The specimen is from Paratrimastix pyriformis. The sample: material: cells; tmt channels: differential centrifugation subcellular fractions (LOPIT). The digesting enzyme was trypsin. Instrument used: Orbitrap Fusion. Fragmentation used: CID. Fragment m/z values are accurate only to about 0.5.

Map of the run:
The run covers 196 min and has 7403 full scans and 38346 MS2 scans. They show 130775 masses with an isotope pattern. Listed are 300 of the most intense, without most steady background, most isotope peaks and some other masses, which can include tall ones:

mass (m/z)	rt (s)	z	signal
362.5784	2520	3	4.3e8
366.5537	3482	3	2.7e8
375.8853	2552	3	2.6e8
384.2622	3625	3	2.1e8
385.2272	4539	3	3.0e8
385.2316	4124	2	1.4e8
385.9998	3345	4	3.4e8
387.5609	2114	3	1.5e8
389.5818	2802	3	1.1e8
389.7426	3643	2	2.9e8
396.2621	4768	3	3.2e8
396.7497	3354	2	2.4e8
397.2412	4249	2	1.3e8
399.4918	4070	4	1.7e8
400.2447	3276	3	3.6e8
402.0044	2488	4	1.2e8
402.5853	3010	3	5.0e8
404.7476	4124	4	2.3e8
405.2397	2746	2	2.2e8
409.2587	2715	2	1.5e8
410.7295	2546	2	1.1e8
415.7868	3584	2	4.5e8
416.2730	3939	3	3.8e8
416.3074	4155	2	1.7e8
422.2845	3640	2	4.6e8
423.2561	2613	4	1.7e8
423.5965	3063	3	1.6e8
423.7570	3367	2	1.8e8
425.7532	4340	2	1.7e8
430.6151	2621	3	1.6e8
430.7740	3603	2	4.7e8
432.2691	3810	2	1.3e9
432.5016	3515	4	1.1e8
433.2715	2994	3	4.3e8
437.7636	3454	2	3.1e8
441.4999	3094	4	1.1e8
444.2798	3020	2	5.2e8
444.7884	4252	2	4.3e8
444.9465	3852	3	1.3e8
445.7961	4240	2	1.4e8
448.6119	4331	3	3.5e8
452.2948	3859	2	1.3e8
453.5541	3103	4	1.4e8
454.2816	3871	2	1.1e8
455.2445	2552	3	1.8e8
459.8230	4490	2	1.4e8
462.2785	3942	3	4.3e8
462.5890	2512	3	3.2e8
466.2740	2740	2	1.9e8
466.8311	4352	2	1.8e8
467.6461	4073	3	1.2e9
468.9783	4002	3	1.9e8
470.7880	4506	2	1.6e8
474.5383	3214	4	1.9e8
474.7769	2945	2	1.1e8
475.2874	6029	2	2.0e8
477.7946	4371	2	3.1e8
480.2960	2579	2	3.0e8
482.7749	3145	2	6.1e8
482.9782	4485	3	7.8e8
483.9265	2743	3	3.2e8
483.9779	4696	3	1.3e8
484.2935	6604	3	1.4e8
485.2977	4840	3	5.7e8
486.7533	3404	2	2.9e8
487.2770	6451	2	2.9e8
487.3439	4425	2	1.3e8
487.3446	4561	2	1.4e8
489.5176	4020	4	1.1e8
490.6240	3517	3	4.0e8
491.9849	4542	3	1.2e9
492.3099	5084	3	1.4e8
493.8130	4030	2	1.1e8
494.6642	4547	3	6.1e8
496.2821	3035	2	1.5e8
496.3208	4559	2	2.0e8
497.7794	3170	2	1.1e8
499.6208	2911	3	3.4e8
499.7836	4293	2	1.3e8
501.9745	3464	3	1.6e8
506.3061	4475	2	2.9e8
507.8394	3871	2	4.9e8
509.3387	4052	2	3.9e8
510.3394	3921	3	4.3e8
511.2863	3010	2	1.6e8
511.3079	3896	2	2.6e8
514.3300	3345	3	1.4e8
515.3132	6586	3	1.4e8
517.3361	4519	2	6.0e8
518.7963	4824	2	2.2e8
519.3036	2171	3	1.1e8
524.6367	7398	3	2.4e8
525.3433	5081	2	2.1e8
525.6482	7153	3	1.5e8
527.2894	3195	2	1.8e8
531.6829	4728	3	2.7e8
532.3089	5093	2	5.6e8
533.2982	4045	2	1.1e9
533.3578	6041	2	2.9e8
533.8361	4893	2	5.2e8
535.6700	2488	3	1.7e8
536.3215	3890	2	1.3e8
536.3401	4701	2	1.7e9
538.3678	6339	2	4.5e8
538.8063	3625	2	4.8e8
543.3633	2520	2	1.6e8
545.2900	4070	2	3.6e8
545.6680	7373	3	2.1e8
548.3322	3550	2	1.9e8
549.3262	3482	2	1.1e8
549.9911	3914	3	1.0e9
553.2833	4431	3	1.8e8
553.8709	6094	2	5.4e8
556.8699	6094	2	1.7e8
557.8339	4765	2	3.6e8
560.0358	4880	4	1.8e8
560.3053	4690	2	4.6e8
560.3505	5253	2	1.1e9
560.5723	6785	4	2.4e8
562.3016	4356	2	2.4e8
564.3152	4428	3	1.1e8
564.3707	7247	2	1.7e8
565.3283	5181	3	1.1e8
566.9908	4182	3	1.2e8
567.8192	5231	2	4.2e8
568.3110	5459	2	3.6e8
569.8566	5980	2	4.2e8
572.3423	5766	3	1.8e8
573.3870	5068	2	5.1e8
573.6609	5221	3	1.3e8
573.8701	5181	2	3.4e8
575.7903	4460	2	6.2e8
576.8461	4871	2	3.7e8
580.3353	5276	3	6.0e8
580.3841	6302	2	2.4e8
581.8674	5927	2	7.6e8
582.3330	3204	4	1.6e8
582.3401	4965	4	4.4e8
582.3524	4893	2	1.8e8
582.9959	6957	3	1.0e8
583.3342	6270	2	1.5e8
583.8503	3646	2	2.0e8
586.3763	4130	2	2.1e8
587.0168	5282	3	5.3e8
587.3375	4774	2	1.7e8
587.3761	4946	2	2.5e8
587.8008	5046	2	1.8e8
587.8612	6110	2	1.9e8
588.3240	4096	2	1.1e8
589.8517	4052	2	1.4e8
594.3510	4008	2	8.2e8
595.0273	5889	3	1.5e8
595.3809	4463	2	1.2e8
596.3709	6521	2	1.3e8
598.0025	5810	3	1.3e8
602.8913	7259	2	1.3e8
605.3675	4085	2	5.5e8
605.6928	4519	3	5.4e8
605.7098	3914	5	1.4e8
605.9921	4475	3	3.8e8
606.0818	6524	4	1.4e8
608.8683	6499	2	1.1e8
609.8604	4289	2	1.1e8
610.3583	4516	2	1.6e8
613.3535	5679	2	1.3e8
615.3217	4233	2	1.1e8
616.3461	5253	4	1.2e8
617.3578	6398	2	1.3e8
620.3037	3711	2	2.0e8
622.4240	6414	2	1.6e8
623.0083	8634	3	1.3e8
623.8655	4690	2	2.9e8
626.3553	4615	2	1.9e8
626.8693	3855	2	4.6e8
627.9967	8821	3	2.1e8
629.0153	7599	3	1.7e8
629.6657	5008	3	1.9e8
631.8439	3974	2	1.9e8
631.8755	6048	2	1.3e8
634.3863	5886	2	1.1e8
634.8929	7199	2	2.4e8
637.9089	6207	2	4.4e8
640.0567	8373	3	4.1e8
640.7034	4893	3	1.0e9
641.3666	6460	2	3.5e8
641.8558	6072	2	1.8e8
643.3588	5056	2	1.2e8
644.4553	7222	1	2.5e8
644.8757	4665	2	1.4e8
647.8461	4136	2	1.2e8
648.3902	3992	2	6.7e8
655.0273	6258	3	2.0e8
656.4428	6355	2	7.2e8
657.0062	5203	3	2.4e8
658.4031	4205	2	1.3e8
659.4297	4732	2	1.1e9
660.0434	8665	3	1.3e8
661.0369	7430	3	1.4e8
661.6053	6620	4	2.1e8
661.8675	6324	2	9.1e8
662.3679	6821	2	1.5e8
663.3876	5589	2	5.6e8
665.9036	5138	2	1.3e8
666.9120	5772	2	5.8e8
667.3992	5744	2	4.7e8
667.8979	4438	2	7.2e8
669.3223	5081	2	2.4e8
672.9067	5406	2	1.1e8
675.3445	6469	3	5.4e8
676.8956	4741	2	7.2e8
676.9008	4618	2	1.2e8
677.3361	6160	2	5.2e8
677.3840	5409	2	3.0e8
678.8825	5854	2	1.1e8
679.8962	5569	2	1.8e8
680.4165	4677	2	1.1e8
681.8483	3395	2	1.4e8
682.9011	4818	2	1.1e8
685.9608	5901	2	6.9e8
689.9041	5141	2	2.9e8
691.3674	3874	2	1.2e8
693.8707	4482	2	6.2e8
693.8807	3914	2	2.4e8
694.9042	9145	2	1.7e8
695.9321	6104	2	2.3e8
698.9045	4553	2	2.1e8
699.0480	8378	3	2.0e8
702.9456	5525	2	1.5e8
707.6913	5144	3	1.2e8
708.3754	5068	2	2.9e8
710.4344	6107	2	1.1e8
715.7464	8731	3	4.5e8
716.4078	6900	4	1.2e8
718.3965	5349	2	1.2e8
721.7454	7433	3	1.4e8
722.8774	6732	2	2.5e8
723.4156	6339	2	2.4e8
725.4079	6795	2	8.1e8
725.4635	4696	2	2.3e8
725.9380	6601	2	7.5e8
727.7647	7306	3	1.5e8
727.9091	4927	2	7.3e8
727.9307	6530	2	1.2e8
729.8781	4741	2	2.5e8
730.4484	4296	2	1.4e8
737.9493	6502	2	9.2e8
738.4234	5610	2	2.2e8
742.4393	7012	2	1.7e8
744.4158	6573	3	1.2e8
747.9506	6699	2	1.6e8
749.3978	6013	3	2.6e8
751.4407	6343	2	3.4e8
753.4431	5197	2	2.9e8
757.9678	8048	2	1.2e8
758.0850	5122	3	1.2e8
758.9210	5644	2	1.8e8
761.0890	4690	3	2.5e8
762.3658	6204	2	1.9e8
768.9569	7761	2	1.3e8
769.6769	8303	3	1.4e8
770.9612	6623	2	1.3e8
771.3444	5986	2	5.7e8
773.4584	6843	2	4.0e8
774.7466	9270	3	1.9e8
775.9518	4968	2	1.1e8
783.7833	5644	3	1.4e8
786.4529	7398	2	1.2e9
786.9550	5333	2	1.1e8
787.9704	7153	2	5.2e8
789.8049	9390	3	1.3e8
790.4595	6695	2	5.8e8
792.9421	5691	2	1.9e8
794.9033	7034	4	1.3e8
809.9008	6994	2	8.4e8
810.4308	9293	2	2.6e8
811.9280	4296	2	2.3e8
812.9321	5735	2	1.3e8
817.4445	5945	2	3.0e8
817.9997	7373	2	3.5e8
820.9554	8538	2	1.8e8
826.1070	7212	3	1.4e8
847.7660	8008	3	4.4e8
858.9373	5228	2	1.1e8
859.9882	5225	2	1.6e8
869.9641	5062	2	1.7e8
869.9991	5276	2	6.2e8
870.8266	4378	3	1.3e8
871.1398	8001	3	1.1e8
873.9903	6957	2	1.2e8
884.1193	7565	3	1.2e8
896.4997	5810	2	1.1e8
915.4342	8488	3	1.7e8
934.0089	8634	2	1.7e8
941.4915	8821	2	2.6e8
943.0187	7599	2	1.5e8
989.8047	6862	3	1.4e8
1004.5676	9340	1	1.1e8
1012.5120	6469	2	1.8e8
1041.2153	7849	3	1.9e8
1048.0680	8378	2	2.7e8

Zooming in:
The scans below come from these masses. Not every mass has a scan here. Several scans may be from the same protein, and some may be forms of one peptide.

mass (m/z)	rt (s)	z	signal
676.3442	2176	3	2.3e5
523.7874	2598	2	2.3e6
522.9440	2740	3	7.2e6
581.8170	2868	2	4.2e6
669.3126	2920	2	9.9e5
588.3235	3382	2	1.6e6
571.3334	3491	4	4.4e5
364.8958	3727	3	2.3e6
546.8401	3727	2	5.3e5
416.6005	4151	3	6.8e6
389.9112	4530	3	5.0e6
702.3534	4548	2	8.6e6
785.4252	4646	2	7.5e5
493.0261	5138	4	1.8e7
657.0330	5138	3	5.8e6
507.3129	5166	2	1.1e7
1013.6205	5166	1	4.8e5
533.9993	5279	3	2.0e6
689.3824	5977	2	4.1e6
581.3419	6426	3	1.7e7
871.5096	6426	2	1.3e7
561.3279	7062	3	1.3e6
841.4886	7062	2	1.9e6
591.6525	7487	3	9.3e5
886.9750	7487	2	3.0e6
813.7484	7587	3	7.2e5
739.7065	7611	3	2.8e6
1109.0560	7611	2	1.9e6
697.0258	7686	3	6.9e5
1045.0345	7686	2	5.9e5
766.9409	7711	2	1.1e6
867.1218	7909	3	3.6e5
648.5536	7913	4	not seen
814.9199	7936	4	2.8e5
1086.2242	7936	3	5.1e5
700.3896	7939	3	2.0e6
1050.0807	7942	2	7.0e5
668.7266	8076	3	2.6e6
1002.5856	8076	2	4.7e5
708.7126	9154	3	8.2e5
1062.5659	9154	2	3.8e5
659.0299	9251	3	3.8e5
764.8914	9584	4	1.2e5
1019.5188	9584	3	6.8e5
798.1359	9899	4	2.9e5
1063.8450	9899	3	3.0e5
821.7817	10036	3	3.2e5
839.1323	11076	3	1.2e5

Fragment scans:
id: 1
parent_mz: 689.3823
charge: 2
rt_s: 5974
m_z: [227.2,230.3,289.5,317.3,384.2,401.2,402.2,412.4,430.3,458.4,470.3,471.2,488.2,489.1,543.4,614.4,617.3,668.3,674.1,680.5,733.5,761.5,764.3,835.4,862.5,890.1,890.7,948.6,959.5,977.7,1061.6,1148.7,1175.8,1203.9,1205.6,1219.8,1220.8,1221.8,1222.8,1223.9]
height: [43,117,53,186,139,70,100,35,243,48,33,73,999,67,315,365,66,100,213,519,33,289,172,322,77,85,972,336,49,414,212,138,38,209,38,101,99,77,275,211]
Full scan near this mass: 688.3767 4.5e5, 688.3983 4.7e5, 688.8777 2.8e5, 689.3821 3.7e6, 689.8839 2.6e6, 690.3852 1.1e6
ID: [TMT6plex]-SILAFESPER (99%)
From: tRNA-splicing endonuclease positive effector (PAPYR_10549, A0ABQ8U5S2)
Assigned peaks: y3 401.2, y4 488.2, y5 617.3, y6 764.3, y7 835.4, y8 948.6, y9 1061.6, b1 317.3, b2 430.3, b3 543.4, b4 614.4, b5 761.5, b6 890.7, b7 977.7, y3-17 384.2, y4-18 470.3, y4-17 471.2, b2-18 412.4, b7-18 959.5, a2 402.2, a5 733.5, a6 862.5, a9 1175.8, prec-18(2+) 680.5, y4 M+1 489.1

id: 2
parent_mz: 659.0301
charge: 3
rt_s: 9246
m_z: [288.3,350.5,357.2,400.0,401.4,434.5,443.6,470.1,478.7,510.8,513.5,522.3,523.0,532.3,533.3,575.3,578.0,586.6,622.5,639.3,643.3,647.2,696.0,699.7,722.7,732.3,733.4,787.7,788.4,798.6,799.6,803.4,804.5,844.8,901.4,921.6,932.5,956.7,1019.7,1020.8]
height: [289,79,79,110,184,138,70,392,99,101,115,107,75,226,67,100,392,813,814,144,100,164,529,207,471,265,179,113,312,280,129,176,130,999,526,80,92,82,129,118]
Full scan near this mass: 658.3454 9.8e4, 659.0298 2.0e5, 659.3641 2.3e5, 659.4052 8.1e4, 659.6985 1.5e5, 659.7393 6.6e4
ID: [TMT6plex]-EQVLVSASEAAEMILR (99%)
From: CCT-beta (PAPYR_4665, A0ABQ8UPV6)
Assigned peaks: y2 288.3, y3 401.4, y4 532.3, y6 732.3, y7 803.4, y8 932.5, y9 1019.7, y12(2+) 639.3, b4 699.7, b4(2+) 350.5, b5 798.6, b5(2+) 400.0, b6(2+) 443.6, b7 956.7, b8(2+) 522.3, b10(2+) 622.5, b12(2+) 722.7, b13(2+) 788.4, b14(2+) 844.8, b15(2+) 901.4, b8-18(2+) 513.5, b9-18(2+) 578.0, b3 or b9(2+) 586.6, y4 M+1 533.3, b5 M+1 799.6

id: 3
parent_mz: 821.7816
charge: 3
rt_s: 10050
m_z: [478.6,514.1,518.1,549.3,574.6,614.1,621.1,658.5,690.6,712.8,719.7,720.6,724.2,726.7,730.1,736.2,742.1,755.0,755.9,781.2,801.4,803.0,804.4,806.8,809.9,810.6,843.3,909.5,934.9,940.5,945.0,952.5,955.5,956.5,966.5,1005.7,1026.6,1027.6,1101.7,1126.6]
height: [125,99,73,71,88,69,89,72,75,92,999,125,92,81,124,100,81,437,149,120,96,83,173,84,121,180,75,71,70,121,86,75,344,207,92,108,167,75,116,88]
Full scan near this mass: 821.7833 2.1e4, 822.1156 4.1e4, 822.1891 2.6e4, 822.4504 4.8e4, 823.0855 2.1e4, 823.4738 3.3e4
ID: [TMT6plex]-YFGLALAC[Carbamidomethyl]IQAAPGLLAEAER (90%)
From: tRNA-splicing endonuclease positive effector (PAPYR_10549, A0ABQ8U5S2)
Assigned peaks: y7 801.4, y9 955.5, y10 1026.6, y10(2+) 514.1, y11(2+) 549.3, b11(2+) 719.7, b12(2+) 755.0, b16(2+) 945.0, y9 M+1 956.5, y10 M+1 1027.6

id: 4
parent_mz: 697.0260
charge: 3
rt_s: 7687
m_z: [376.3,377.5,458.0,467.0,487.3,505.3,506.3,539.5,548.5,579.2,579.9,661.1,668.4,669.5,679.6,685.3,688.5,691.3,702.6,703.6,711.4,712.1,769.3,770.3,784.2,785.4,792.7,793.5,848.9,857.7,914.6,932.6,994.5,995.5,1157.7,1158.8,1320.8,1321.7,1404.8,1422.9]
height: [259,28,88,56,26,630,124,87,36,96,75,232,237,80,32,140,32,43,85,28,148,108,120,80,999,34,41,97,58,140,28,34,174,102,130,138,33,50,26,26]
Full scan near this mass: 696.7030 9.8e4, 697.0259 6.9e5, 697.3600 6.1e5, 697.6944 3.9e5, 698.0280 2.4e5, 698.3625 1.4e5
ID: [TMT6plex]-MIIDYEYYTYEK[TMT6plex] (99%)
From: Clu domain-containing protein (PAPYR_4620, A0ABQ8UJD3)
Assigned peaks: y1 376.3, y2 505.3, y3 668.4, y4 769.3, y5 932.6, y5(2+) 467.0, y6(2+) 548.5, b6 994.5, b7 1157.7, b7(2+) 579.2, b8 1320.8, b8(2+) 661.1, b9(2+) 711.4, b11(2+) 857.7, y2-18 487.3, y5-18 914.6, y6-18(2+) 539.5, b10-18(2+) 784.2, b9-18(2+) or b4 702.6, prec-18(3+) 691.3, y1 M+1 377.5, y2 M+1 506.3, y3 M+1 669.5, b6 M+1 995.5

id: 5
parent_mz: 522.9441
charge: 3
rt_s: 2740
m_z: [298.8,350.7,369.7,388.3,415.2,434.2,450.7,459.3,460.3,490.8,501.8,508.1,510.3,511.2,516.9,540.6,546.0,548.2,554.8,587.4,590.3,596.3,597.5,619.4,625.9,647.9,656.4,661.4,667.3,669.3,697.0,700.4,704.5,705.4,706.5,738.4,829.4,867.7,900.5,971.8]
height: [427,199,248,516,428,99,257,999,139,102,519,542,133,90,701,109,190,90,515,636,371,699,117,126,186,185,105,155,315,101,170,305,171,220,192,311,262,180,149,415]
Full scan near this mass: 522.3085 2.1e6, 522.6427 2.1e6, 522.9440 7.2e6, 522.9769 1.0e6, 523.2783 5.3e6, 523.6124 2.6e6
ID: [TMT6plex]-GGDQLEAAHAAAAR (99%)
From: tRNA-splicing endonuclease positive effector (PAPYR_10549, A0ABQ8U5S2)
Assigned peaks: y4 388.3, y6 596.3, y6(2+) 298.8, y7 667.3, y8 738.4, y8(2+) 369.7, y9(2+) 434.2, y10(2+) 490.8, b4 587.4, b5 700.4, b5(2+) 350.7, b6 829.4, b7 900.5, b7(2+) 450.7, b10(2+) 590.3, b11(2+) 625.9, b12(2+) 661.4, b13(2+) 697.0, y5 or b3 459.3, b9-18(2+) or y11-18(2+) 546.0, y11(2+) or b9(2+) 554.8, prec-18(3+) 516.9, y6 M+1 597.5

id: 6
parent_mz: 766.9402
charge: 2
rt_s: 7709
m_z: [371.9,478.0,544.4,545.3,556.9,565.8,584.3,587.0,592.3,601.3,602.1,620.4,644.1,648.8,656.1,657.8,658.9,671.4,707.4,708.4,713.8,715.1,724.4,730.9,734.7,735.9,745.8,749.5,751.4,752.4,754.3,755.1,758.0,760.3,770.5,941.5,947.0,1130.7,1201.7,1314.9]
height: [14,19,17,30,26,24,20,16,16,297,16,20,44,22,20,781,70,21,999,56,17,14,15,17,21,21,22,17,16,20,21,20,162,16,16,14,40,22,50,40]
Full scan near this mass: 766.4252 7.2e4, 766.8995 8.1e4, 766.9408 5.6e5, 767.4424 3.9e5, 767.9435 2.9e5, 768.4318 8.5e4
ID: [TMT6plex]-ILQSVSGSEAIVT (99%)
From: CCT-beta (PAPYR_4665, A0ABQ8UPV6)
Assigned peaks: b4 671.4, b9 1130.7, b10 1201.7, b11 1314.9, y6-18 601.3, b5-18 752.4, prec-18(2+) 758.0, y6-18 M+1 602.1

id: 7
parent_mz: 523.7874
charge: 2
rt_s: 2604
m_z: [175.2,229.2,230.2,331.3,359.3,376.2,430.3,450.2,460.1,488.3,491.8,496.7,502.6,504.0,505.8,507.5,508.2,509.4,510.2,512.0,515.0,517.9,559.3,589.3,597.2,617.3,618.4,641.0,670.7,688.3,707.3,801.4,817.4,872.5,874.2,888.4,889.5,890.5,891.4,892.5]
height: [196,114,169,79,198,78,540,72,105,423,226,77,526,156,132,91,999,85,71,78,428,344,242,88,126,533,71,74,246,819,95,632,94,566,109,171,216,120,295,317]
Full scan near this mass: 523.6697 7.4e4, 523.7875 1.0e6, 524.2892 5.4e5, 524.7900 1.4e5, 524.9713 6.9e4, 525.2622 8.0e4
ID: [TMT6plex]-AEEELAR (45%); [TMT6plex]-EEEALAR (35%); another sequence or form (20%)
Assigned peaks (top candidate): y1 175.2, y3 359.3, y4 488.3, y5 617.3, b2 430.3, b3 559.3, b4 688.3, b5 801.4, b6 872.5, y2-17 229.2, prec-18(2+) 515.0, y5 M+1 618.4

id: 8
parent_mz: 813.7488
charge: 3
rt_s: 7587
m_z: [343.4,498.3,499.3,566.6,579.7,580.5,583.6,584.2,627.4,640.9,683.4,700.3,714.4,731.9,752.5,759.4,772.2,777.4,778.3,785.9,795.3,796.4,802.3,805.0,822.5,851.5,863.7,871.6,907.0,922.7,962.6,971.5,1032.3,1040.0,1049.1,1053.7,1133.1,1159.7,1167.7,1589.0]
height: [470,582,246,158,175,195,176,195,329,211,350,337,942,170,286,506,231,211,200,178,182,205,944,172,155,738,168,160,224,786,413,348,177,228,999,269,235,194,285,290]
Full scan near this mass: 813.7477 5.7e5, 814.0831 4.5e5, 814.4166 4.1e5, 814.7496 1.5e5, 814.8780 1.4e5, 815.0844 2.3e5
ID: [TMT6plex]-LPGWMGC[Carbamidomethyl]GALNMAHSEPILR (99%)
From: tRNA-splicing endonuclease positive effector (PAPYR_10549, A0ABQ8U5S2)
Assigned peaks: y4 498.3, y5 627.4, y6 714.4, y7 851.5, y8 922.7, y9 1053.7, y10 1167.7, y10(2+) 584.2, y11(2+) 640.9, y19(2+) 1049.1, b1 343.4, b4 683.4, b6 871.6, b9 1159.7, b12(2+) 759.4, b13 1589.0, b13(2+) 795.3, b14(2+) 863.7, b15(2+) 907.0, b16(2+) 971.5, b19(2+) 1133.1, y19-18(2+) 1040.0, b13-18(2+) 785.9, b16-18(2+) 962.6, b9(2+) or y16-18(3+) 580.5, y4 M+1 499.3

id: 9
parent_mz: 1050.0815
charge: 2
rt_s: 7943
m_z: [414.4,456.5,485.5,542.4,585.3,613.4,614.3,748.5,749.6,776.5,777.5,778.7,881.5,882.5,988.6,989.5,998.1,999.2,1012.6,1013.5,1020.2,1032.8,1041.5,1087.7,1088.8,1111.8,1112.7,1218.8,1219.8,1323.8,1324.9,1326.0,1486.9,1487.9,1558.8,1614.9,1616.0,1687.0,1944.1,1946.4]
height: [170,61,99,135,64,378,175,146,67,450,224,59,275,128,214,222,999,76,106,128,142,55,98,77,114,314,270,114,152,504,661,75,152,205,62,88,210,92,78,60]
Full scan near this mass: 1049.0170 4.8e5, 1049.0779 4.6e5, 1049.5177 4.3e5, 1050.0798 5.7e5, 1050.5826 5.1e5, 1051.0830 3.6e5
ID: [TMT6plex]-ALAGAYPDVMPSLQPALR (99%)
From: tRNA-splicing endonuclease positive effector (PAPYR_10549, A0ABQ8U5S2)
Assigned peaks: y4 456.5, y8 881.5, y9 1012.6, y10 1111.8, y12 1323.8, y13 1486.9, y15 1614.9, b2 414.4, b3 485.5, b4 542.4, b5 613.4, b6 776.5, b8 988.6, b9 1087.7, b10 1218.8, a5 585.3, a6 748.5, a13 1487.9, a14 1616.0, prec-18(2+) 1041.5, b5 M+1 614.3, b6 M+1 777.5, y8 M+1 882.5, y10 M+1 1112.7

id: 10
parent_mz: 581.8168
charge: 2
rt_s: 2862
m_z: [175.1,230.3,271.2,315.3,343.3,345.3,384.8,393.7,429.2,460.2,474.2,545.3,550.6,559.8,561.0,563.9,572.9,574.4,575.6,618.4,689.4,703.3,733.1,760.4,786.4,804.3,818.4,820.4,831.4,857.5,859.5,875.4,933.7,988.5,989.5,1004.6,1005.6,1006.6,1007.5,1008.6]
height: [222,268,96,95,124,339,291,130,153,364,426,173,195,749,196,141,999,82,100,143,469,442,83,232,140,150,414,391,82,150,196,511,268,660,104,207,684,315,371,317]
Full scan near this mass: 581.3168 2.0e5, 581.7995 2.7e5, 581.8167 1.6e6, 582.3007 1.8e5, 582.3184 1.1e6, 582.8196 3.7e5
ID: [TMT6plex]-DEAGTTALR (99%)
From: Clu domain-containing protein (PAPYR_4620, A0ABQ8UJD3)
Assigned peaks: y1 175.1, y4 460.2, y6 618.4, y7 689.4, y8 818.4, b2 474.2, b3 545.3, b5 703.3, b6 804.3, b7 875.4, b8 988.5, y2-17 271.2, b6-18 786.4, b1 or y7(2+) 345.3, prec-18(2+) 572.9, b8 M+1 989.5

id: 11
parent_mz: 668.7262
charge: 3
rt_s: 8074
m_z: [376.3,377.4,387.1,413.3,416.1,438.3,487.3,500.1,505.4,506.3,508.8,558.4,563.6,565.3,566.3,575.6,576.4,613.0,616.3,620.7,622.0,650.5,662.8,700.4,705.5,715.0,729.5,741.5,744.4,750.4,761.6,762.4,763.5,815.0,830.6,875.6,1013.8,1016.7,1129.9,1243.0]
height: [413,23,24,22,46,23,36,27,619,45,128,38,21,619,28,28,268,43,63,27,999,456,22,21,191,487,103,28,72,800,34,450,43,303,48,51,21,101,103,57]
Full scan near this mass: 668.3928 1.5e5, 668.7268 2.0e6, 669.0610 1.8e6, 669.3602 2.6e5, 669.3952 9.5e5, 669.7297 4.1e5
ID: [TMT6plex]-SVTVLTGELLGEAEK[TMT6plex] (99%)
From: CCT-beta (PAPYR_4665, A0ABQ8UPV6)
Assigned peaks: y1 376.3, y2 505.4, y3 576.4, y4 705.5, y5 762.4, y6 875.6, y6(2+) 438.3, b4 616.3, b5 729.5, b6 830.6, b8 1016.7, b8(2+) 508.8, b9 1129.9, b9(2+) 565.3, b10 1243.0, b10(2+) 622.0, b11(2+) 650.5, b12(2+) 715.0, b13(2+) 750.4, b14(2+) 815.0, y2-18 487.3, y3-18 558.4, b8-18(2+) 500.1, b10-18(2+) 613.0, b13-18(2+) 741.5, y1 M+1 377.4, y2 M+1 506.3, y5 M+1 763.5

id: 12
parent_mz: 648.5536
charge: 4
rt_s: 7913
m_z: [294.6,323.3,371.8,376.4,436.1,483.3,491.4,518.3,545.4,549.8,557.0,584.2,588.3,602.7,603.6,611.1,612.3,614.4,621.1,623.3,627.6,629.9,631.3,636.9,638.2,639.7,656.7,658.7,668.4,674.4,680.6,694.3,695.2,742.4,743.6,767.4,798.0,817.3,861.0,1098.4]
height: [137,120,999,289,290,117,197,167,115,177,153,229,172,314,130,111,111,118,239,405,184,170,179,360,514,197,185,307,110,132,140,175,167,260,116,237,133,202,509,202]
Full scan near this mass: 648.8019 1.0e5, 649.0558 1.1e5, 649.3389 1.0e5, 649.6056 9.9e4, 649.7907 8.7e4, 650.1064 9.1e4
ID: [TMT6plex]-MC[Carbamidomethyl]FVSEDFAADMSEPGPDK[TMT6plex] (99%)
From: Actin (PAPYR_2869, A0ABQ8UP96)
Assigned peaks: y1 376.4, y2 491.4, y3 588.3, y3(2+) 294.6, y4(2+) 323.3, y5 742.4, y5(2+) 371.8, y8(2+) 545.4, y9(2+) 602.7, y10(2+) 638.2, b3 668.4, b4 767.4, b7 1098.4, b8(2+) 623.3, b9(2+) 658.7, b10(2+) 694.3, b12(2+) 817.3, b13(2+) 861.0, y5 M+1 743.6

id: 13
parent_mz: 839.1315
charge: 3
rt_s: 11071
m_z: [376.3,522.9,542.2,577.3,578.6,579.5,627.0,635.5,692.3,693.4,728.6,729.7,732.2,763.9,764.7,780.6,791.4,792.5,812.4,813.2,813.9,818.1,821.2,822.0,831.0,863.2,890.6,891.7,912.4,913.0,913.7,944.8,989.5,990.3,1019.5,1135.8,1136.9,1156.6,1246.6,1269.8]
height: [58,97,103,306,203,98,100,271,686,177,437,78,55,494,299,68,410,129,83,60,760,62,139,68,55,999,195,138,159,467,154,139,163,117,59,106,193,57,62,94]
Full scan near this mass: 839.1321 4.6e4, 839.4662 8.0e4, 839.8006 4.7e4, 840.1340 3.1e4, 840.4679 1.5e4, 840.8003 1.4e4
ID: [TMT6plex]-VLADTSQVLLWAVVVDPSSMR (90%)
From: tRNA-splicing endonuclease positive effector (PAPYR_10549, A0ABQ8U5S2)
Assigned peaks: y5 577.3, y6 692.3, y7 791.4, y8 890.6, y9 989.5, y11 1246.6, b9 1156.6, b10 1269.8, b10(2+) 635.5, b11(2+) 728.6, b12(2+) 763.9, b13(2+) 813.9, b14(2+) 863.2, b15(2+) 913.0, y3-17 376.3, y17(2+) or b7 944.8, y6 M+1 693.4, y7 M+1 792.5, y8 M+1 891.7, y9 M+1 990.3

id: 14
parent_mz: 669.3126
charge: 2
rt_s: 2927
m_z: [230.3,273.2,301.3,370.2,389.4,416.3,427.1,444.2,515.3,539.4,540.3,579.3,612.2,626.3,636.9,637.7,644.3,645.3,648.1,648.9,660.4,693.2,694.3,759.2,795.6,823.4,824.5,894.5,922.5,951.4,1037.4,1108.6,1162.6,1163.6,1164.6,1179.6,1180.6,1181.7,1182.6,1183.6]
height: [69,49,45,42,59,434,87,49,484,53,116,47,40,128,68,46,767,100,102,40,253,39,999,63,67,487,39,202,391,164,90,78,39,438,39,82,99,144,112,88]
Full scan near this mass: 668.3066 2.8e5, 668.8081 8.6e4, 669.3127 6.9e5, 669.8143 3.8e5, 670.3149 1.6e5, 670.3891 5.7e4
ID: [TMT6plex]-ADYDEAGPDR (99%)
From: Actin (PAPYR_2869, A0ABQ8UP96)
Assigned peaks: y4 444.2, y5 515.3, y6 644.3, y8 922.5, y9 1037.4, b1 301.3, b2 416.3, b3 579.3, b4 694.3, b5 823.4, b6 894.5, b7 951.4, b9 1163.6, y3-17 370.2, y4-17 427.1, y6-18 626.3, prec-18(2+) 660.4, y6 M+1 645.3, b5 M+1 824.5, b9 M+1 1164.6

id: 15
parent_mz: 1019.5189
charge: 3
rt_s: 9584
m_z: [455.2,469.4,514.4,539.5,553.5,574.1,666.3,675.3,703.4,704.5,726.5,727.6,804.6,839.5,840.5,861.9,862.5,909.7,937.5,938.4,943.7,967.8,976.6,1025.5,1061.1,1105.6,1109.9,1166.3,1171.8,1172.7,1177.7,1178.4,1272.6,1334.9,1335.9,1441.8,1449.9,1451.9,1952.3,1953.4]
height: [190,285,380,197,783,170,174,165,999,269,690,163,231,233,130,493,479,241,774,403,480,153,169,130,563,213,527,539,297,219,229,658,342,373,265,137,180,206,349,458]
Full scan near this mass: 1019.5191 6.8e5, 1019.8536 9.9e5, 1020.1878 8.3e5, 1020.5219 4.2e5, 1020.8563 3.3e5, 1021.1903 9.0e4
ID: [TMT6plex]-ALC[Carbamidomethyl]EPHPAPEFEDYFGQLPDLLLR (99%)
From: tRNA-splicing endonuclease positive effector (PAPYR_10549, A0ABQ8U5S2)
Assigned peaks: y4 514.4, y6 726.5, y7 839.5, y10 1171.8, y11 1334.9, y12 1449.9, y16(2+) 976.6, y20(2+) 1177.7, b4 703.4, b6 937.5, b6(2+) 469.4, b8 1105.6, b8(2+) 553.5, b10(2+) 666.3, b12(2+) 804.6, b13(2+) 861.9, b14(2+) 943.7, b17(2+) 1109.9, b18(2+) 1166.3, b23(2+) 1441.8, a4 675.3, b4 M+1 704.5, y6 M+1 727.6, y7 M+1 840.5, b6 M+1 938.4, y10 M+1 1172.7, y11 M+1 1335.9

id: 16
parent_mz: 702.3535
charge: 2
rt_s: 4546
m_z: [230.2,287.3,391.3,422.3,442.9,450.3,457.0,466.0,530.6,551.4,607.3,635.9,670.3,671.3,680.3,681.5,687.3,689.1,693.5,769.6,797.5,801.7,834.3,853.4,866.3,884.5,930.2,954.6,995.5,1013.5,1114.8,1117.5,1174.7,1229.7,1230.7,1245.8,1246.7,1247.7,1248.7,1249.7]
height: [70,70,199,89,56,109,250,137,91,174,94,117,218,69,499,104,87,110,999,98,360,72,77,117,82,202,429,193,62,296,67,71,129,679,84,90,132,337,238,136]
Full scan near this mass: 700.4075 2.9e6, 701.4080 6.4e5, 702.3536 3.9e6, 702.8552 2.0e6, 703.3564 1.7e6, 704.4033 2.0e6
ID: [TMT6plex]-GYTFVSETDR (99%)
From: Actin (PAPYR_2869, A0ABQ8UP96)
Assigned peaks: y3 391.3, y5 607.3, y7 853.4, y8 954.6, y9 1117.5, b1 287.3, b2 450.3, b3 551.4, b5 797.5, b6 884.5, b7 1013.5, b9 1229.7, b4-18 680.3, b7-18 995.5, a2 422.3, a4 670.3, prec-18(2+) 693.5, b4-18 M+1 681.5, b9 M+1 1230.7

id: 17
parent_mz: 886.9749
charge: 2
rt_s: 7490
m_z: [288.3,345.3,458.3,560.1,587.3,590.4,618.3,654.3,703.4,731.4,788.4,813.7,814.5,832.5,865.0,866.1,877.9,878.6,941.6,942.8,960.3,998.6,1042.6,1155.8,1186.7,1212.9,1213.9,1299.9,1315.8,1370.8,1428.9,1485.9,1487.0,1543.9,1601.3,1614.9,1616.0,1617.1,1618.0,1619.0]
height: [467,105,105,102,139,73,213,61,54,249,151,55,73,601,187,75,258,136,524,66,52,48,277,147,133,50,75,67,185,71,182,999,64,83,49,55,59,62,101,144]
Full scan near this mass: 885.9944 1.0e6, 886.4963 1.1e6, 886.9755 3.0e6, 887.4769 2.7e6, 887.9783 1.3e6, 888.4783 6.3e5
ID: [TMT6plex]-DLC[Carbamidomethyl]LTPQELADLR (99%)
From: tRNA-splicing endonuclease positive effector (PAPYR_10549, A0ABQ8U5S2)
Assigned peaks: y2 288.3, y5 587.3, y8 941.6, y9 1042.6, y10 1155.8, y11 1315.8, y12 1428.9, b1 345.3, b2 458.3, b3 618.3, b4 731.4, b5 832.5, b8 1186.7, b9 1299.9, b10 1370.8, b11 1485.9, b5-18 814.5, a3 590.4, a4 703.4, prec-18(2+) 877.9, y8 M+1 942.8, b11 M+1 1487.0

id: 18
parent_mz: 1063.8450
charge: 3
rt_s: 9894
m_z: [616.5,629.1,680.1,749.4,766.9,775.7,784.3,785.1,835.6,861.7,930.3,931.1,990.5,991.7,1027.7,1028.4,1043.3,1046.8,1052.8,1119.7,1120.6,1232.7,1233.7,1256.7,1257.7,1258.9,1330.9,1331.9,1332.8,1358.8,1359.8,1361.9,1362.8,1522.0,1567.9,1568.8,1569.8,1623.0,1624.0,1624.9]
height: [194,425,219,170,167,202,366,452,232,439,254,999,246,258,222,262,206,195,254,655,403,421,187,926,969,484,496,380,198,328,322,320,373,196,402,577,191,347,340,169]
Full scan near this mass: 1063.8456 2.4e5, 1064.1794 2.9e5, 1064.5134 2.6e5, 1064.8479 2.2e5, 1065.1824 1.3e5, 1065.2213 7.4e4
ID: [TMT6plex]-FIEELEELEC[Carbamidomethyl]TPLTPEDLTEEMHR (90%)
From: Clu domain-containing protein (PAPYR_4620, A0ABQ8UJD3)
Assigned peaks: y10 1256.7, y10(2+) 629.1, y13 1567.9, y13(2+) 784.3, b5 861.7, b6 990.5, b7 1119.7, b8 1232.7, b9 1361.9, b10 1522.0, b11 1623.0, y13-18(2+) 775.7, b7 M+1 1120.6, b8 M+1 1233.7, b11 M+1 1624.0

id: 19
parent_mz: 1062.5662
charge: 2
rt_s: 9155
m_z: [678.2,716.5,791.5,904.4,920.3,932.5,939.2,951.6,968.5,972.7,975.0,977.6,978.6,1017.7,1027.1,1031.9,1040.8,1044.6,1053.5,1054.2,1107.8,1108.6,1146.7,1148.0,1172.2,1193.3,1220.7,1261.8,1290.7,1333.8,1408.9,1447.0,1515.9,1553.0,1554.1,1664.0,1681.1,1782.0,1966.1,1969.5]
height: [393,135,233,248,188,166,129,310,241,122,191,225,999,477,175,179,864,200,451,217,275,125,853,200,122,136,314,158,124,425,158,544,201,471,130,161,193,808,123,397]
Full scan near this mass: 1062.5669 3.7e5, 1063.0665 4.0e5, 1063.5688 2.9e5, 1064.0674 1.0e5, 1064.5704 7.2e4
ID: [TMT6plex]-ITQGSFDEILLSMTPSR (99%)
From: tRNA-splicing endonuclease positive effector (PAPYR_10549, A0ABQ8U5S2)
Assigned peaks: y6 678.2, y7 791.5, y8 904.4, y9 1017.7, y10 1146.7, y11 1261.8, y12 1408.9, y14 1553.0, y15 1681.1, y16 1782.0, b5 716.5, b7 978.6, b8 1107.8, b9 1220.7, b10 1333.8, b11 1447.0, y15-17 1664.0, b12-18 1515.9, prec-18(2+) 1053.5, b8 M+1 1108.6, y14 M+1 1554.1

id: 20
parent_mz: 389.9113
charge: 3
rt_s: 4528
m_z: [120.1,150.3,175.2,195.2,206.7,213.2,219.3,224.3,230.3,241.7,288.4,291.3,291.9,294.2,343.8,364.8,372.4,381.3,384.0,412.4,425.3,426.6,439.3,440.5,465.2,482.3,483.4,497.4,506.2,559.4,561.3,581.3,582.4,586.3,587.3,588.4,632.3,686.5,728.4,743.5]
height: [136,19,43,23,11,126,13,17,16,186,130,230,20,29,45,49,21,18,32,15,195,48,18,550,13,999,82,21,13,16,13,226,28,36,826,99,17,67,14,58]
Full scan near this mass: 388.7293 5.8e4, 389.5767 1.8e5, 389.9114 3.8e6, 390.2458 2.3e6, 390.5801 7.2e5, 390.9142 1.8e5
ID: [TMT6plex]-FPLVGHLR (55%); [TMT6plex]-FPLGVHLR (10%); another sequence or form (35%)
Assigned peaks (top candidate): y1 175.2, y2 288.4, y3 425.3, y3(2+) 213.2, y4 482.3, y4(2+) 241.7, y5 581.3, y5(2+) 291.3, b3 587.3, b4 686.5, b4(2+) 343.8, b5 743.5, b5(2+) 372.4, b6(2+) 440.5, b7(2+) 497.4, prec-18(3+) 384.0, F immonium 120.1, y4 M+1 483.4, y5 M+1 582.4, b3 M+1 588.4

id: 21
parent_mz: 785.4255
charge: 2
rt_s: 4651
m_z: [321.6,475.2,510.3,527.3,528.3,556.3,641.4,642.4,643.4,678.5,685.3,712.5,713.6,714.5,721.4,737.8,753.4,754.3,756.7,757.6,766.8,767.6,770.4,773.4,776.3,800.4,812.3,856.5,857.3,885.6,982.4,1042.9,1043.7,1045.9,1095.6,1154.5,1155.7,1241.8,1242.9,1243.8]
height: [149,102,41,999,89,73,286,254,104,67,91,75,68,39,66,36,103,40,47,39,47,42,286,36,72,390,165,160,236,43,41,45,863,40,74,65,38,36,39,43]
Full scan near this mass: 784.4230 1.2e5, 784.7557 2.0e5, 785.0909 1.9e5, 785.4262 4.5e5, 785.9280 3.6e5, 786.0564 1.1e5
ID: [TMT6plex]-SASPIN[Deamidated]QDPAALR (90%)
From: CCT-beta (PAPYR_4665, A0ABQ8UPV6)
Assigned peaks: y5 527.3, y6(2+) 321.6, y7 770.4, y10 1095.6, b3 475.2, b5 685.3, b6 800.4, b8 1043.7, y5-17 510.3, y7-17 753.4, prec-18(2+) 776.3, y5 M+1 528.3, y7-17 M+1 754.3

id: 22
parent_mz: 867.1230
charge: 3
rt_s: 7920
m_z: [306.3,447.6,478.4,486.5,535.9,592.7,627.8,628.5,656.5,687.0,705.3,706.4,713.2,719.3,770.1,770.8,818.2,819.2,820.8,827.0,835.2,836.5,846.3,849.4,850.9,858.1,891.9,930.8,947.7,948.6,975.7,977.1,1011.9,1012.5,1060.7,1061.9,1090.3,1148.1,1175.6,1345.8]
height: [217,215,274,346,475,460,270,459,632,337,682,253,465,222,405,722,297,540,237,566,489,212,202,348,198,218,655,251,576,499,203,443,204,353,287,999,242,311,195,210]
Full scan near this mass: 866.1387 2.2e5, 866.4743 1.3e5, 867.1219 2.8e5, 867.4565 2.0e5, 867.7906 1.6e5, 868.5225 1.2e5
ID: [TMT6plex]-AAHYQGNVLAGLDLELGAVGDMR (99%)
From: CCT-beta (PAPYR_4665, A0ABQ8UPV6)
Assigned peaks: y2 306.3, y4 478.4, y7 705.3, y9 947.7, y10 1060.7, y11 1175.6, y13 1345.8, b7(2+) 486.5, b8(2+) 535.9, b9(2+) 592.7, b10(2+) 627.8, b11(2+) 656.5, b12(2+) 713.2, b13(2+) 770.8, b14(2+) 827.0, b15(2+) 891.9, b18(2+) 1012.5, b19(2+) 1061.9, b20(2+) 1090.3, b14-18(2+) or y8 818.2, y7 M+1 706.4

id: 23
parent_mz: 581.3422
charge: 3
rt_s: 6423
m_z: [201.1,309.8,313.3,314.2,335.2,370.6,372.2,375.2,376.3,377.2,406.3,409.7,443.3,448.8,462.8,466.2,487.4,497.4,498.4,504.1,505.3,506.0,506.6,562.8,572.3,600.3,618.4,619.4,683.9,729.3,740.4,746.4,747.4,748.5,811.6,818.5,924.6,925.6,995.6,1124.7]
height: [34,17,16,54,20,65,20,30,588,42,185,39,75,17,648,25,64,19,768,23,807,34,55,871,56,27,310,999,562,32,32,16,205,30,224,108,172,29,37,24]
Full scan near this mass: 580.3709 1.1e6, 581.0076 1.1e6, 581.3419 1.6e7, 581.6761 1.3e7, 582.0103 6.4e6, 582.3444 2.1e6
ID: [TMT6plex]-VENPAAIAELEK[TMT6plex] (99%)
From: CCT-beta (PAPYR_4665, A0ABQ8UPV6)
Assigned peaks: y1 376.3, y2 505.3, y3 618.4, y4 747.4, y5 818.5, y5(2+) 409.7, y6(2+) 466.2, b3 572.3, b4(2+) 335.2, b5 740.4, b6 811.6, b6(2+) 406.3, b7 924.6, b7(2+) 462.8, b8 995.6, b8(2+) 498.4, b9 1124.7, b9(2+) 562.8, b10(2+) 619.4, b11(2+) 683.9, y2-18 487.4, y3-18 600.3, y1 M+1 377.2, y4 M+1 748.5, b7 M+1 925.6

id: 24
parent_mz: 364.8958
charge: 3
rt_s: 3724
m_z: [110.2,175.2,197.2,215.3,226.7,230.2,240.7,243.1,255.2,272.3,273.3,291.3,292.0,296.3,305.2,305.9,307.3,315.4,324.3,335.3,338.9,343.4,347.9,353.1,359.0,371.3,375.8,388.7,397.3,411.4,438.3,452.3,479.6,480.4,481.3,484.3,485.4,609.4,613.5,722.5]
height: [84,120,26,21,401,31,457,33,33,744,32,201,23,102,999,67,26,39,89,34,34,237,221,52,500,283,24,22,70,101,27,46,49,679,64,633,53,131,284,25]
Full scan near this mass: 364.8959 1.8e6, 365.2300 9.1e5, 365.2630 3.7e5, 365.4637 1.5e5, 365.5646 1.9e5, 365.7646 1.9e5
ID: [TMT6plex]-LHELVPR (99%)
From: tRNA-splicing endonuclease positive effector (PAPYR_10549, A0ABQ8U5S2)
Assigned peaks: y1 175.2, y2 272.3, y3 371.3, y4 484.3, y5 613.5, y5(2+) 307.3, y6(2+) 375.8, b1 343.4, b2 480.4, b2(2+) 240.7, b3 609.4, b3(2+) 305.2, b4 722.5, b5(2+) 411.4, y2-17 255.2, b3-18(2+) 296.3, a1 315.4, prec-18(3+) 359.0, H immonium 110.2, b2 M+1 481.3, y4 M+1 485.4

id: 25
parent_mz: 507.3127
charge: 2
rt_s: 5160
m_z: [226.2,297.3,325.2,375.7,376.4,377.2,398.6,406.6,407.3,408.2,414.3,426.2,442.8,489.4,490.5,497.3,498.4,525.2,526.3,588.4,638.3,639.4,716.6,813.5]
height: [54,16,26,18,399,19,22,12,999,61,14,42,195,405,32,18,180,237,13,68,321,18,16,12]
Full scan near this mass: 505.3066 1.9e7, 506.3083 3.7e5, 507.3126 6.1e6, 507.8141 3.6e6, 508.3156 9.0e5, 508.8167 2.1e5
ID: [Acetyl]-SAPQVLK[TMT6plex] (99%)
From: CCT-beta (PAPYR_4665, A0ABQ8UPV6)
Assigned peaks: y1 376.4, y2 489.4, y3 588.4, y5(2+) 407.3, y6(2+) 442.8, b4 426.2, b5 525.2, b6 638.3, prec-18(2+) 498.4, y1 M+1 377.2, y2 M+1 490.5, b5 M+1 526.3, b6 M+1 639.4

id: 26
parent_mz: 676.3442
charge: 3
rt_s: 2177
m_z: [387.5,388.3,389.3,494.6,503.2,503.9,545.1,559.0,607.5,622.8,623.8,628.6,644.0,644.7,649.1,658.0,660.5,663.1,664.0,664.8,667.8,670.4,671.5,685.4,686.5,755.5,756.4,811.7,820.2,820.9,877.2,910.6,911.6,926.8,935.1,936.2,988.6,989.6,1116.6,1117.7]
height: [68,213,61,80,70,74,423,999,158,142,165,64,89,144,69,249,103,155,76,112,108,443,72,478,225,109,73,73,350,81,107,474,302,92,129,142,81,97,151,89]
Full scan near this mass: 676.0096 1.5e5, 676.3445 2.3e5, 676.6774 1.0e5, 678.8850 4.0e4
ID: not identified

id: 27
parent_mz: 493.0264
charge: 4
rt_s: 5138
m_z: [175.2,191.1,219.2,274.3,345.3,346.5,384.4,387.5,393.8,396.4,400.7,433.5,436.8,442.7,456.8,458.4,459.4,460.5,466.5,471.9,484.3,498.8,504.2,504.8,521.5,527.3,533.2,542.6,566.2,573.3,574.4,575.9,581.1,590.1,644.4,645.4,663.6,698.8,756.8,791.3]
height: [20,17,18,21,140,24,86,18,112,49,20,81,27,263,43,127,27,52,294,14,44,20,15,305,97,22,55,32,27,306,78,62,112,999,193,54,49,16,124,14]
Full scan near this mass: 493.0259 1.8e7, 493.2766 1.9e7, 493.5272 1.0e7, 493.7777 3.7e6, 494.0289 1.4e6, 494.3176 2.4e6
ID: [TMT6plex]-ILAQDRDHFADIAVR (99%)
From: CCT-beta (PAPYR_4665, A0ABQ8UPV6)
Assigned peaks: y2 274.3, y3 345.3, y4 458.4, y5 573.3, y6 644.4, y7(2+) 396.4, b3 527.3, b7(2+) 521.5, b8(2+) 590.1, b8(3+) 393.8, b9(2+) 663.6, b9(3+) 442.7, b10(3+) 466.5, b11(2+) 756.8, b11(3+) 504.8, b8-18(2+) 581.1, y4 M+1 459.4, y5 M+1 574.4, y6 M+1 645.4

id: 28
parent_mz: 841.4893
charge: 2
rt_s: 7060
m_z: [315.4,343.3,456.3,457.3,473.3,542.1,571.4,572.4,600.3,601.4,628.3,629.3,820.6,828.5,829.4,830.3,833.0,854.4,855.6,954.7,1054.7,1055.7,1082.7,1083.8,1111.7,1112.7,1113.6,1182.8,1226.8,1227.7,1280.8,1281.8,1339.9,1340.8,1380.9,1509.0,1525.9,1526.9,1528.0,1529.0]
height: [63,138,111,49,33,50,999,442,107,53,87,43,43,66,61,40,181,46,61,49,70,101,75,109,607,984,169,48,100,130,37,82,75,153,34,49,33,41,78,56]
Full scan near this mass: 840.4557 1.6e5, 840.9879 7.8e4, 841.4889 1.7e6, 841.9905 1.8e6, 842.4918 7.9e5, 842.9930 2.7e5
ID: [TMT6plex]-LLDGPEVEVVVQR (99%)
From: tRNA-splicing endonuclease positive effector (PAPYR_10549, A0ABQ8U5S2)
Assigned peaks: y5 600.3, y7 828.5, y10 1111.7, y11 1226.8, y12 1339.9, b1 343.3, b2 456.3, b3 571.4, b4 628.3, b6 854.4, b8 1082.7, b10 1280.8, a1 315.4, b3 M+1 572.4, y5 M+1 601.4, b4 M+1 629.3

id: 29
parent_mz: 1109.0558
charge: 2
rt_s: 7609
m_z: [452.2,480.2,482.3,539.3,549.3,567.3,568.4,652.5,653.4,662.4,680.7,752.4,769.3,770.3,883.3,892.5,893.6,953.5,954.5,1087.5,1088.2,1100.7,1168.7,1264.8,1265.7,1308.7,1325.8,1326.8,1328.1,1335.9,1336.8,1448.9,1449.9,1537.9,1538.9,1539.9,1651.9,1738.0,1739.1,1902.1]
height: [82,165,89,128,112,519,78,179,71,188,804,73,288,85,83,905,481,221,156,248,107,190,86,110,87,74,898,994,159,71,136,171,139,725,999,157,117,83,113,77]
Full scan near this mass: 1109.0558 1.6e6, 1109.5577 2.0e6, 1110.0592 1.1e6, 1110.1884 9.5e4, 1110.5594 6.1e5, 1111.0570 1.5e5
ID: [TMT6plex]-SYSLPDGTTIAIGTEC[Carbamidomethyl]FR (90%)
From: Actin (PAPYR_2869, A0ABQ8UP96)
Assigned peaks: y3 482.3, y6 769.3, y8 953.5, y12 1325.8, y14 1537.9, y16 1738.0, b2 480.2, b3 567.3, b4 680.7, b6 892.5, b10 1264.8, b11 1335.9, b12 1448.9, y6-17 752.4, y12-17 1308.7, b3-18 549.3, b4-18 662.4, a2 452.2, a3 539.3, a4 652.5, b3 M+1 568.4, y6 M+1 770.3, b6 M+1 893.6, y8 M+1 954.5, b10 M+1 1265.7, b12 M+1 1449.9

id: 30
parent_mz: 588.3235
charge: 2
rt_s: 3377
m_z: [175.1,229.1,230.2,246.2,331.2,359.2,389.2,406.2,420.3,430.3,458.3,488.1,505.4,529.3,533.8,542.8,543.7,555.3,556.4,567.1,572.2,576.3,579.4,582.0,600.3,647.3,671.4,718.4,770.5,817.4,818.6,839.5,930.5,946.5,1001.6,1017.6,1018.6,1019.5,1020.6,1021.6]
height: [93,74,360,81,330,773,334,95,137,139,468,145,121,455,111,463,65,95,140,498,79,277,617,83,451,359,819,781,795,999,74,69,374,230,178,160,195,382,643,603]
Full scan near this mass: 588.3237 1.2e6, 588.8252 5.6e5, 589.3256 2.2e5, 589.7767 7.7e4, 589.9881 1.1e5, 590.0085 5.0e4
ID: [TMT6plex]-EVAAAVC[Carbamidomethyl]AR (99%)
From: tRNA-splicing endonuclease positive effector (PAPYR_10549, A0ABQ8U5S2)
Assigned peaks: y1 175.1, y2 246.2, y3 406.2, y4 505.4, y5 576.3, y6 647.3, y7 718.4, y8 817.4, b1 359.2, b2 458.3, b3 529.3, b4 600.3, b5 671.4, b6 770.5, b7 930.5, b8 1001.6, y2-17 229.1, y3-17 389.2, a1 331.2, a2 430.3, a4 572.2, prec-18(2+) 579.4, y8 M+1 818.6

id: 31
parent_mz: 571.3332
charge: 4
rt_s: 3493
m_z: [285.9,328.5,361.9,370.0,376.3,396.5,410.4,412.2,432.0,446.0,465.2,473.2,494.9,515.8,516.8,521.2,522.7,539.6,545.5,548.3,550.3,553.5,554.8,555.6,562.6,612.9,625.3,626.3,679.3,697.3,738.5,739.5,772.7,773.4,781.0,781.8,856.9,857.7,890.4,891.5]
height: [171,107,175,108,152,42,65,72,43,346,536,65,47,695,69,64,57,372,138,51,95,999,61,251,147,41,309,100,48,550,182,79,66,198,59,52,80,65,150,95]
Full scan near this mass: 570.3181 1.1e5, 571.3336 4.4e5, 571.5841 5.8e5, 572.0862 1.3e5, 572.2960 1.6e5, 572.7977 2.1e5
ID: [TMT6plex]-HEEPPAPAEK[TMT6plex]PAPPK[TMT6plex] (99%)
From: Uncharacterized protein (PAPYR_7222, A0ABQ8UKL1)
Assigned peaks: y1 376.3, y2 473.2, y3(2+) 285.9, y5 738.5, y5(2+) 370.0, y7(2+) 612.9, y9(2+) 697.3, y9(3+) 465.2, y11(2+) 781.0, y12(3+) 553.5, b3 625.3, b4(2+) 361.9, b5(2+) 410.4, b6 890.4, b6(2+) 446.0, b10(2+) 773.4, b10(3+) 515.8, b12(2+) 856.9, b3 M+1 626.3, y5 M+1 739.5, b6 M+1 891.5

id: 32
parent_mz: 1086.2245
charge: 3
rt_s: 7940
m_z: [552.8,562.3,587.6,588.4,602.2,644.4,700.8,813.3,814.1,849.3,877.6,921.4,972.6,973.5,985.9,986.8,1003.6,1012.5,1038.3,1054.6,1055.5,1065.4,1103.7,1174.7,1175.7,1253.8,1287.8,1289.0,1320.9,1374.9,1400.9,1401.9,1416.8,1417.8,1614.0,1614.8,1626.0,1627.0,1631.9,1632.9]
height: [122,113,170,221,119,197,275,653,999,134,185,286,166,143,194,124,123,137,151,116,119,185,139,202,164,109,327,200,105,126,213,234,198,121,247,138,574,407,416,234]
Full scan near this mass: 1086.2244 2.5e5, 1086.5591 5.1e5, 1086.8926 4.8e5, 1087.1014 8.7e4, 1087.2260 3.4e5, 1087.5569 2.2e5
ID: [TMT6plex]-DWLAEQMAIESQPQPTAQEQLAADK[TMT6plex] (99%)
From: Clu domain-containing protein (PAPYR_4620, A0ABQ8UJD3)
Assigned peaks: y7 1003.6, y9(2+) 602.2, y11 1400.9, y13 1626.0, y13(2+) 813.3, y14(2+) 877.6, y15(2+) 921.4, y16(2+) 985.9, b3 644.4, b6 972.6, b7 1103.7, b8 1174.7, b9 1287.8, b10 1416.8, b12 1631.9, b12-18 1614.0, b17-18(2+) 1054.6, b23-18(2+) 1374.9, b8 M+1 1175.7, b9 M+1 1289.0, y11 M+1 1401.9, b10 M+1 1417.8, b12-18 M+1 1614.8, y13 M+1 1627.0, b12 M+1 1632.9

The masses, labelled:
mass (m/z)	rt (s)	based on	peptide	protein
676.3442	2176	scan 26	no label	-
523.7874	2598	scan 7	[TMT6plex]-AEEELAR (only a guess)	-
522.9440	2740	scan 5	[TMT6plex]-GGDQLEAAHAAAAR	tRNA-splicing endonuclease positive effector (A0ABQ8U5S2)
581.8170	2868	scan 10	[TMT6plex]-DEAGTTALR	Clu domain-containing protein (A0ABQ8UJD3)
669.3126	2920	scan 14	[TMT6plex]-ADYDEAGPDR	Actin (A0ABQ8UP96)
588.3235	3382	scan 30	[TMT6plex]-EVAAAVC[Carbamidomethyl]AR	tRNA-splicing endonuclease positive effector (A0ABQ8U5S2)
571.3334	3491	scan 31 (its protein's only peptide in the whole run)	[TMT6plex]-HEEPPAPAEK[TMT6plex]PAPPK[TMT6plex]	Uncharacterized protein (A0ABQ8UKL1) (rests on one peptide)
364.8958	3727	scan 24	[TMT6plex]-LHELVPR	tRNA-splicing endonuclease positive effector (A0ABQ8U5S2)
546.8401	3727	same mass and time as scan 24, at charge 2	[TMT6plex]-LHELVPR	tRNA-splicing endonuclease positive effector (A0ABQ8U5S2)
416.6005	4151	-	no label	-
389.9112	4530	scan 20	[TMT6plex]-FPLVGHLR (uncertain)	-
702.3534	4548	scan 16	[TMT6plex]-GYTFVSETDR	Actin (A0ABQ8UP96)
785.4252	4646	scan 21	[TMT6plex]-SASPIN[Deamidated]QDPAALR	CCT-beta (A0ABQ8UPV6)
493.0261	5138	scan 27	[TMT6plex]-ILAQDRDHFADIAVR	CCT-beta (A0ABQ8UPV6)
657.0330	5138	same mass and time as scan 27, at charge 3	[TMT6plex]-ILAQDRDHFADIAVR	CCT-beta (A0ABQ8UPV6)
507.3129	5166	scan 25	[Acetyl]-SAPQVLK[TMT6plex]	CCT-beta (A0ABQ8UPV6)
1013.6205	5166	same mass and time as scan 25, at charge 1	[Acetyl]-SAPQVLK[TMT6plex]	CCT-beta (A0ABQ8UPV6)
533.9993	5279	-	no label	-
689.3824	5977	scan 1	[TMT6plex]-SILAFESPER	tRNA-splicing endonuclease positive effector (A0ABQ8U5S2)
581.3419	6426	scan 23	[TMT6plex]-VENPAAIAELEK[TMT6plex]	CCT-beta (A0ABQ8UPV6)
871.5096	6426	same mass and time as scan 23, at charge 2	[TMT6plex]-VENPAAIAELEK[TMT6plex]	CCT-beta (A0ABQ8UPV6)
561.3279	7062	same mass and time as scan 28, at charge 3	[TMT6plex]-LLDGPEVEVVVQR	tRNA-splicing endonuclease positive effector (A0ABQ8U5S2)
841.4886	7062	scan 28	[TMT6plex]-LLDGPEVEVVVQR	tRNA-splicing endonuclease positive effector (A0ABQ8U5S2)
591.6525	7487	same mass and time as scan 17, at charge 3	[TMT6plex]-DLC[Carbamidomethyl]LTPQELADLR	tRNA-splicing endonuclease positive effector (A0ABQ8U5S2)
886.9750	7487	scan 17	[TMT6plex]-DLC[Carbamidomethyl]LTPQELADLR	tRNA-splicing endonuclease positive effector (A0ABQ8U5S2)
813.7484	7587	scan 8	[TMT6plex]-LPGWMGC[Carbamidomethyl]GALNMAHSEPILR	tRNA-splicing endonuclease positive effector (A0ABQ8U5S2)
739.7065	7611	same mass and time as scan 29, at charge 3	[TMT6plex]-SYSLPDGTTIAIGTEC[Carbamidomethyl]FR	Actin (A0ABQ8UP96)
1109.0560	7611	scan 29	[TMT6plex]-SYSLPDGTTIAIGTEC[Carbamidomethyl]FR	Actin (A0ABQ8UP96)
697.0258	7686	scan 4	[TMT6plex]-MIIDYEYYTYEK[TMT6plex]	Clu domain-containing protein (A0ABQ8UJD3)
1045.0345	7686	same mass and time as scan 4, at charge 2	[TMT6plex]-MIIDYEYYTYEK[TMT6plex]	Clu domain-containing protein (A0ABQ8UJD3)
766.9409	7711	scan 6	[TMT6plex]-ILQSVSGSEAIVT	CCT-beta (A0ABQ8UPV6)
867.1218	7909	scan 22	[TMT6plex]-AAHYQGNVLAGLDLELGAVGDMR	CCT-beta (A0ABQ8UPV6)
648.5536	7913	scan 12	[TMT6plex]-MC[Carbamidomethyl]FVSEDFAADMSEPGPDK[TMT6plex]	Actin (A0ABQ8UP96)
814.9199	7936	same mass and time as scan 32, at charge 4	[TMT6plex]-DWLAEQMAIESQPQPTAQEQLAADK[TMT6plex]	Clu domain-containing protein (A0ABQ8UJD3)
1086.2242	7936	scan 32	[TMT6plex]-DWLAEQMAIESQPQPTAQEQLAADK[TMT6plex]	Clu domain-containing protein (A0ABQ8UJD3)
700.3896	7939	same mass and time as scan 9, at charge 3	[TMT6plex]-ALAGAYPDVMPSLQPALR	tRNA-splicing endonuclease positive effector (A0ABQ8U5S2)
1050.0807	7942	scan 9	[TMT6plex]-ALAGAYPDVMPSLQPALR	tRNA-splicing endonuclease positive effector (A0ABQ8U5S2)
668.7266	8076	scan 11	[TMT6plex]-SVTVLTGELLGEAEK[TMT6plex]	CCT-beta (A0ABQ8UPV6)
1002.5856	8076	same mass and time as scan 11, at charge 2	[TMT6plex]-SVTVLTGELLGEAEK[TMT6plex]	CCT-beta (A0ABQ8UPV6)
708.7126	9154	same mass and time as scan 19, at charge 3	[TMT6plex]-ITQGSFDEILLSMTPSR	tRNA-splicing endonuclease positive effector (A0ABQ8U5S2)
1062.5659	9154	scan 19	[TMT6plex]-ITQGSFDEILLSMTPSR	tRNA-splicing endonuclease positive effector (A0ABQ8U5S2)
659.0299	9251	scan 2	[TMT6plex]-EQVLVSASEAAEMILR	CCT-beta (A0ABQ8UPV6)
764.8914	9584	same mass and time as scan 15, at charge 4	[TMT6plex]-ALC[Carbamidomethyl]EPHPAPEFEDYFGQLPDLLLR	tRNA-splicing endonuclease positive effector (A0ABQ8U5S2)
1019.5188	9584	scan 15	[TMT6plex]-ALC[Carbamidomethyl]EPHPAPEFEDYFGQLPDLLLR	tRNA-splicing endonuclease positive effector (A0ABQ8U5S2)
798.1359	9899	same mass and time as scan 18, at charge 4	[TMT6plex]-FIEELEELEC[Carbamidomethyl]TPLTPEDLTEEMHR	Clu domain-containing protein (A0ABQ8UJD3)
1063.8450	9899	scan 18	[TMT6plex]-FIEELEELEC[Carbamidomethyl]TPLTPEDLTEEMHR	Clu domain-containing protein (A0ABQ8UJD3)
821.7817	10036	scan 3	[TMT6plex]-YFGLALAC[Carbamidomethyl]IQAAPGLLAEAER	tRNA-splicing endonuclease positive effector (A0ABQ8U5S2)
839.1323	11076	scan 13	[TMT6plex]-VLADTSQVLLWAVVVDPSSMR	tRNA-splicing endonuclease positive effector (A0ABQ8U5S2)

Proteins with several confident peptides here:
- Scans 1, 3, 5, 8, 9, 13, 15, 17, 19, 24, 28 and 30: 12 peptides of tRNA-splicing endonuclease positive effector (PAPYR_10549, A0ABQ8U5S2). These scans cover residues 10-26, 235-243, 392-412, 786-795, 1010-1030, 1035-1041, 1921-1934, 2161-2173, 2476-2488, 2608-2625 and 2878-2921 of its 3214 residues.
- Scans 2, 6, 11, 21, 22, 23, 25 and 27: 8 peptides of CCT-beta (PAPYR_4665, A0ABQ8UPV6). These scans cover residues 2-8, 46-58, 95-109, 138-150, 165-179, 252-263, 461-483 and 495-510 of its 529 residues.
- Scans 4, 10, 18 and 32: 4 peptides of Clu domain-containing protein (PAPYR_4620, A0ABQ8UJD3). These scans cover residues 1236-1260, 1513-1524, 1591-1599 and 1613-1636 of its 1784 residues.
- Scans 12, 14, 16 and 29: 4 peptides of Actin (PAPYR_2869, A0ABQ8UP96). These scans cover residues 185-194, 204-240 and 344-353 of its 359 residues.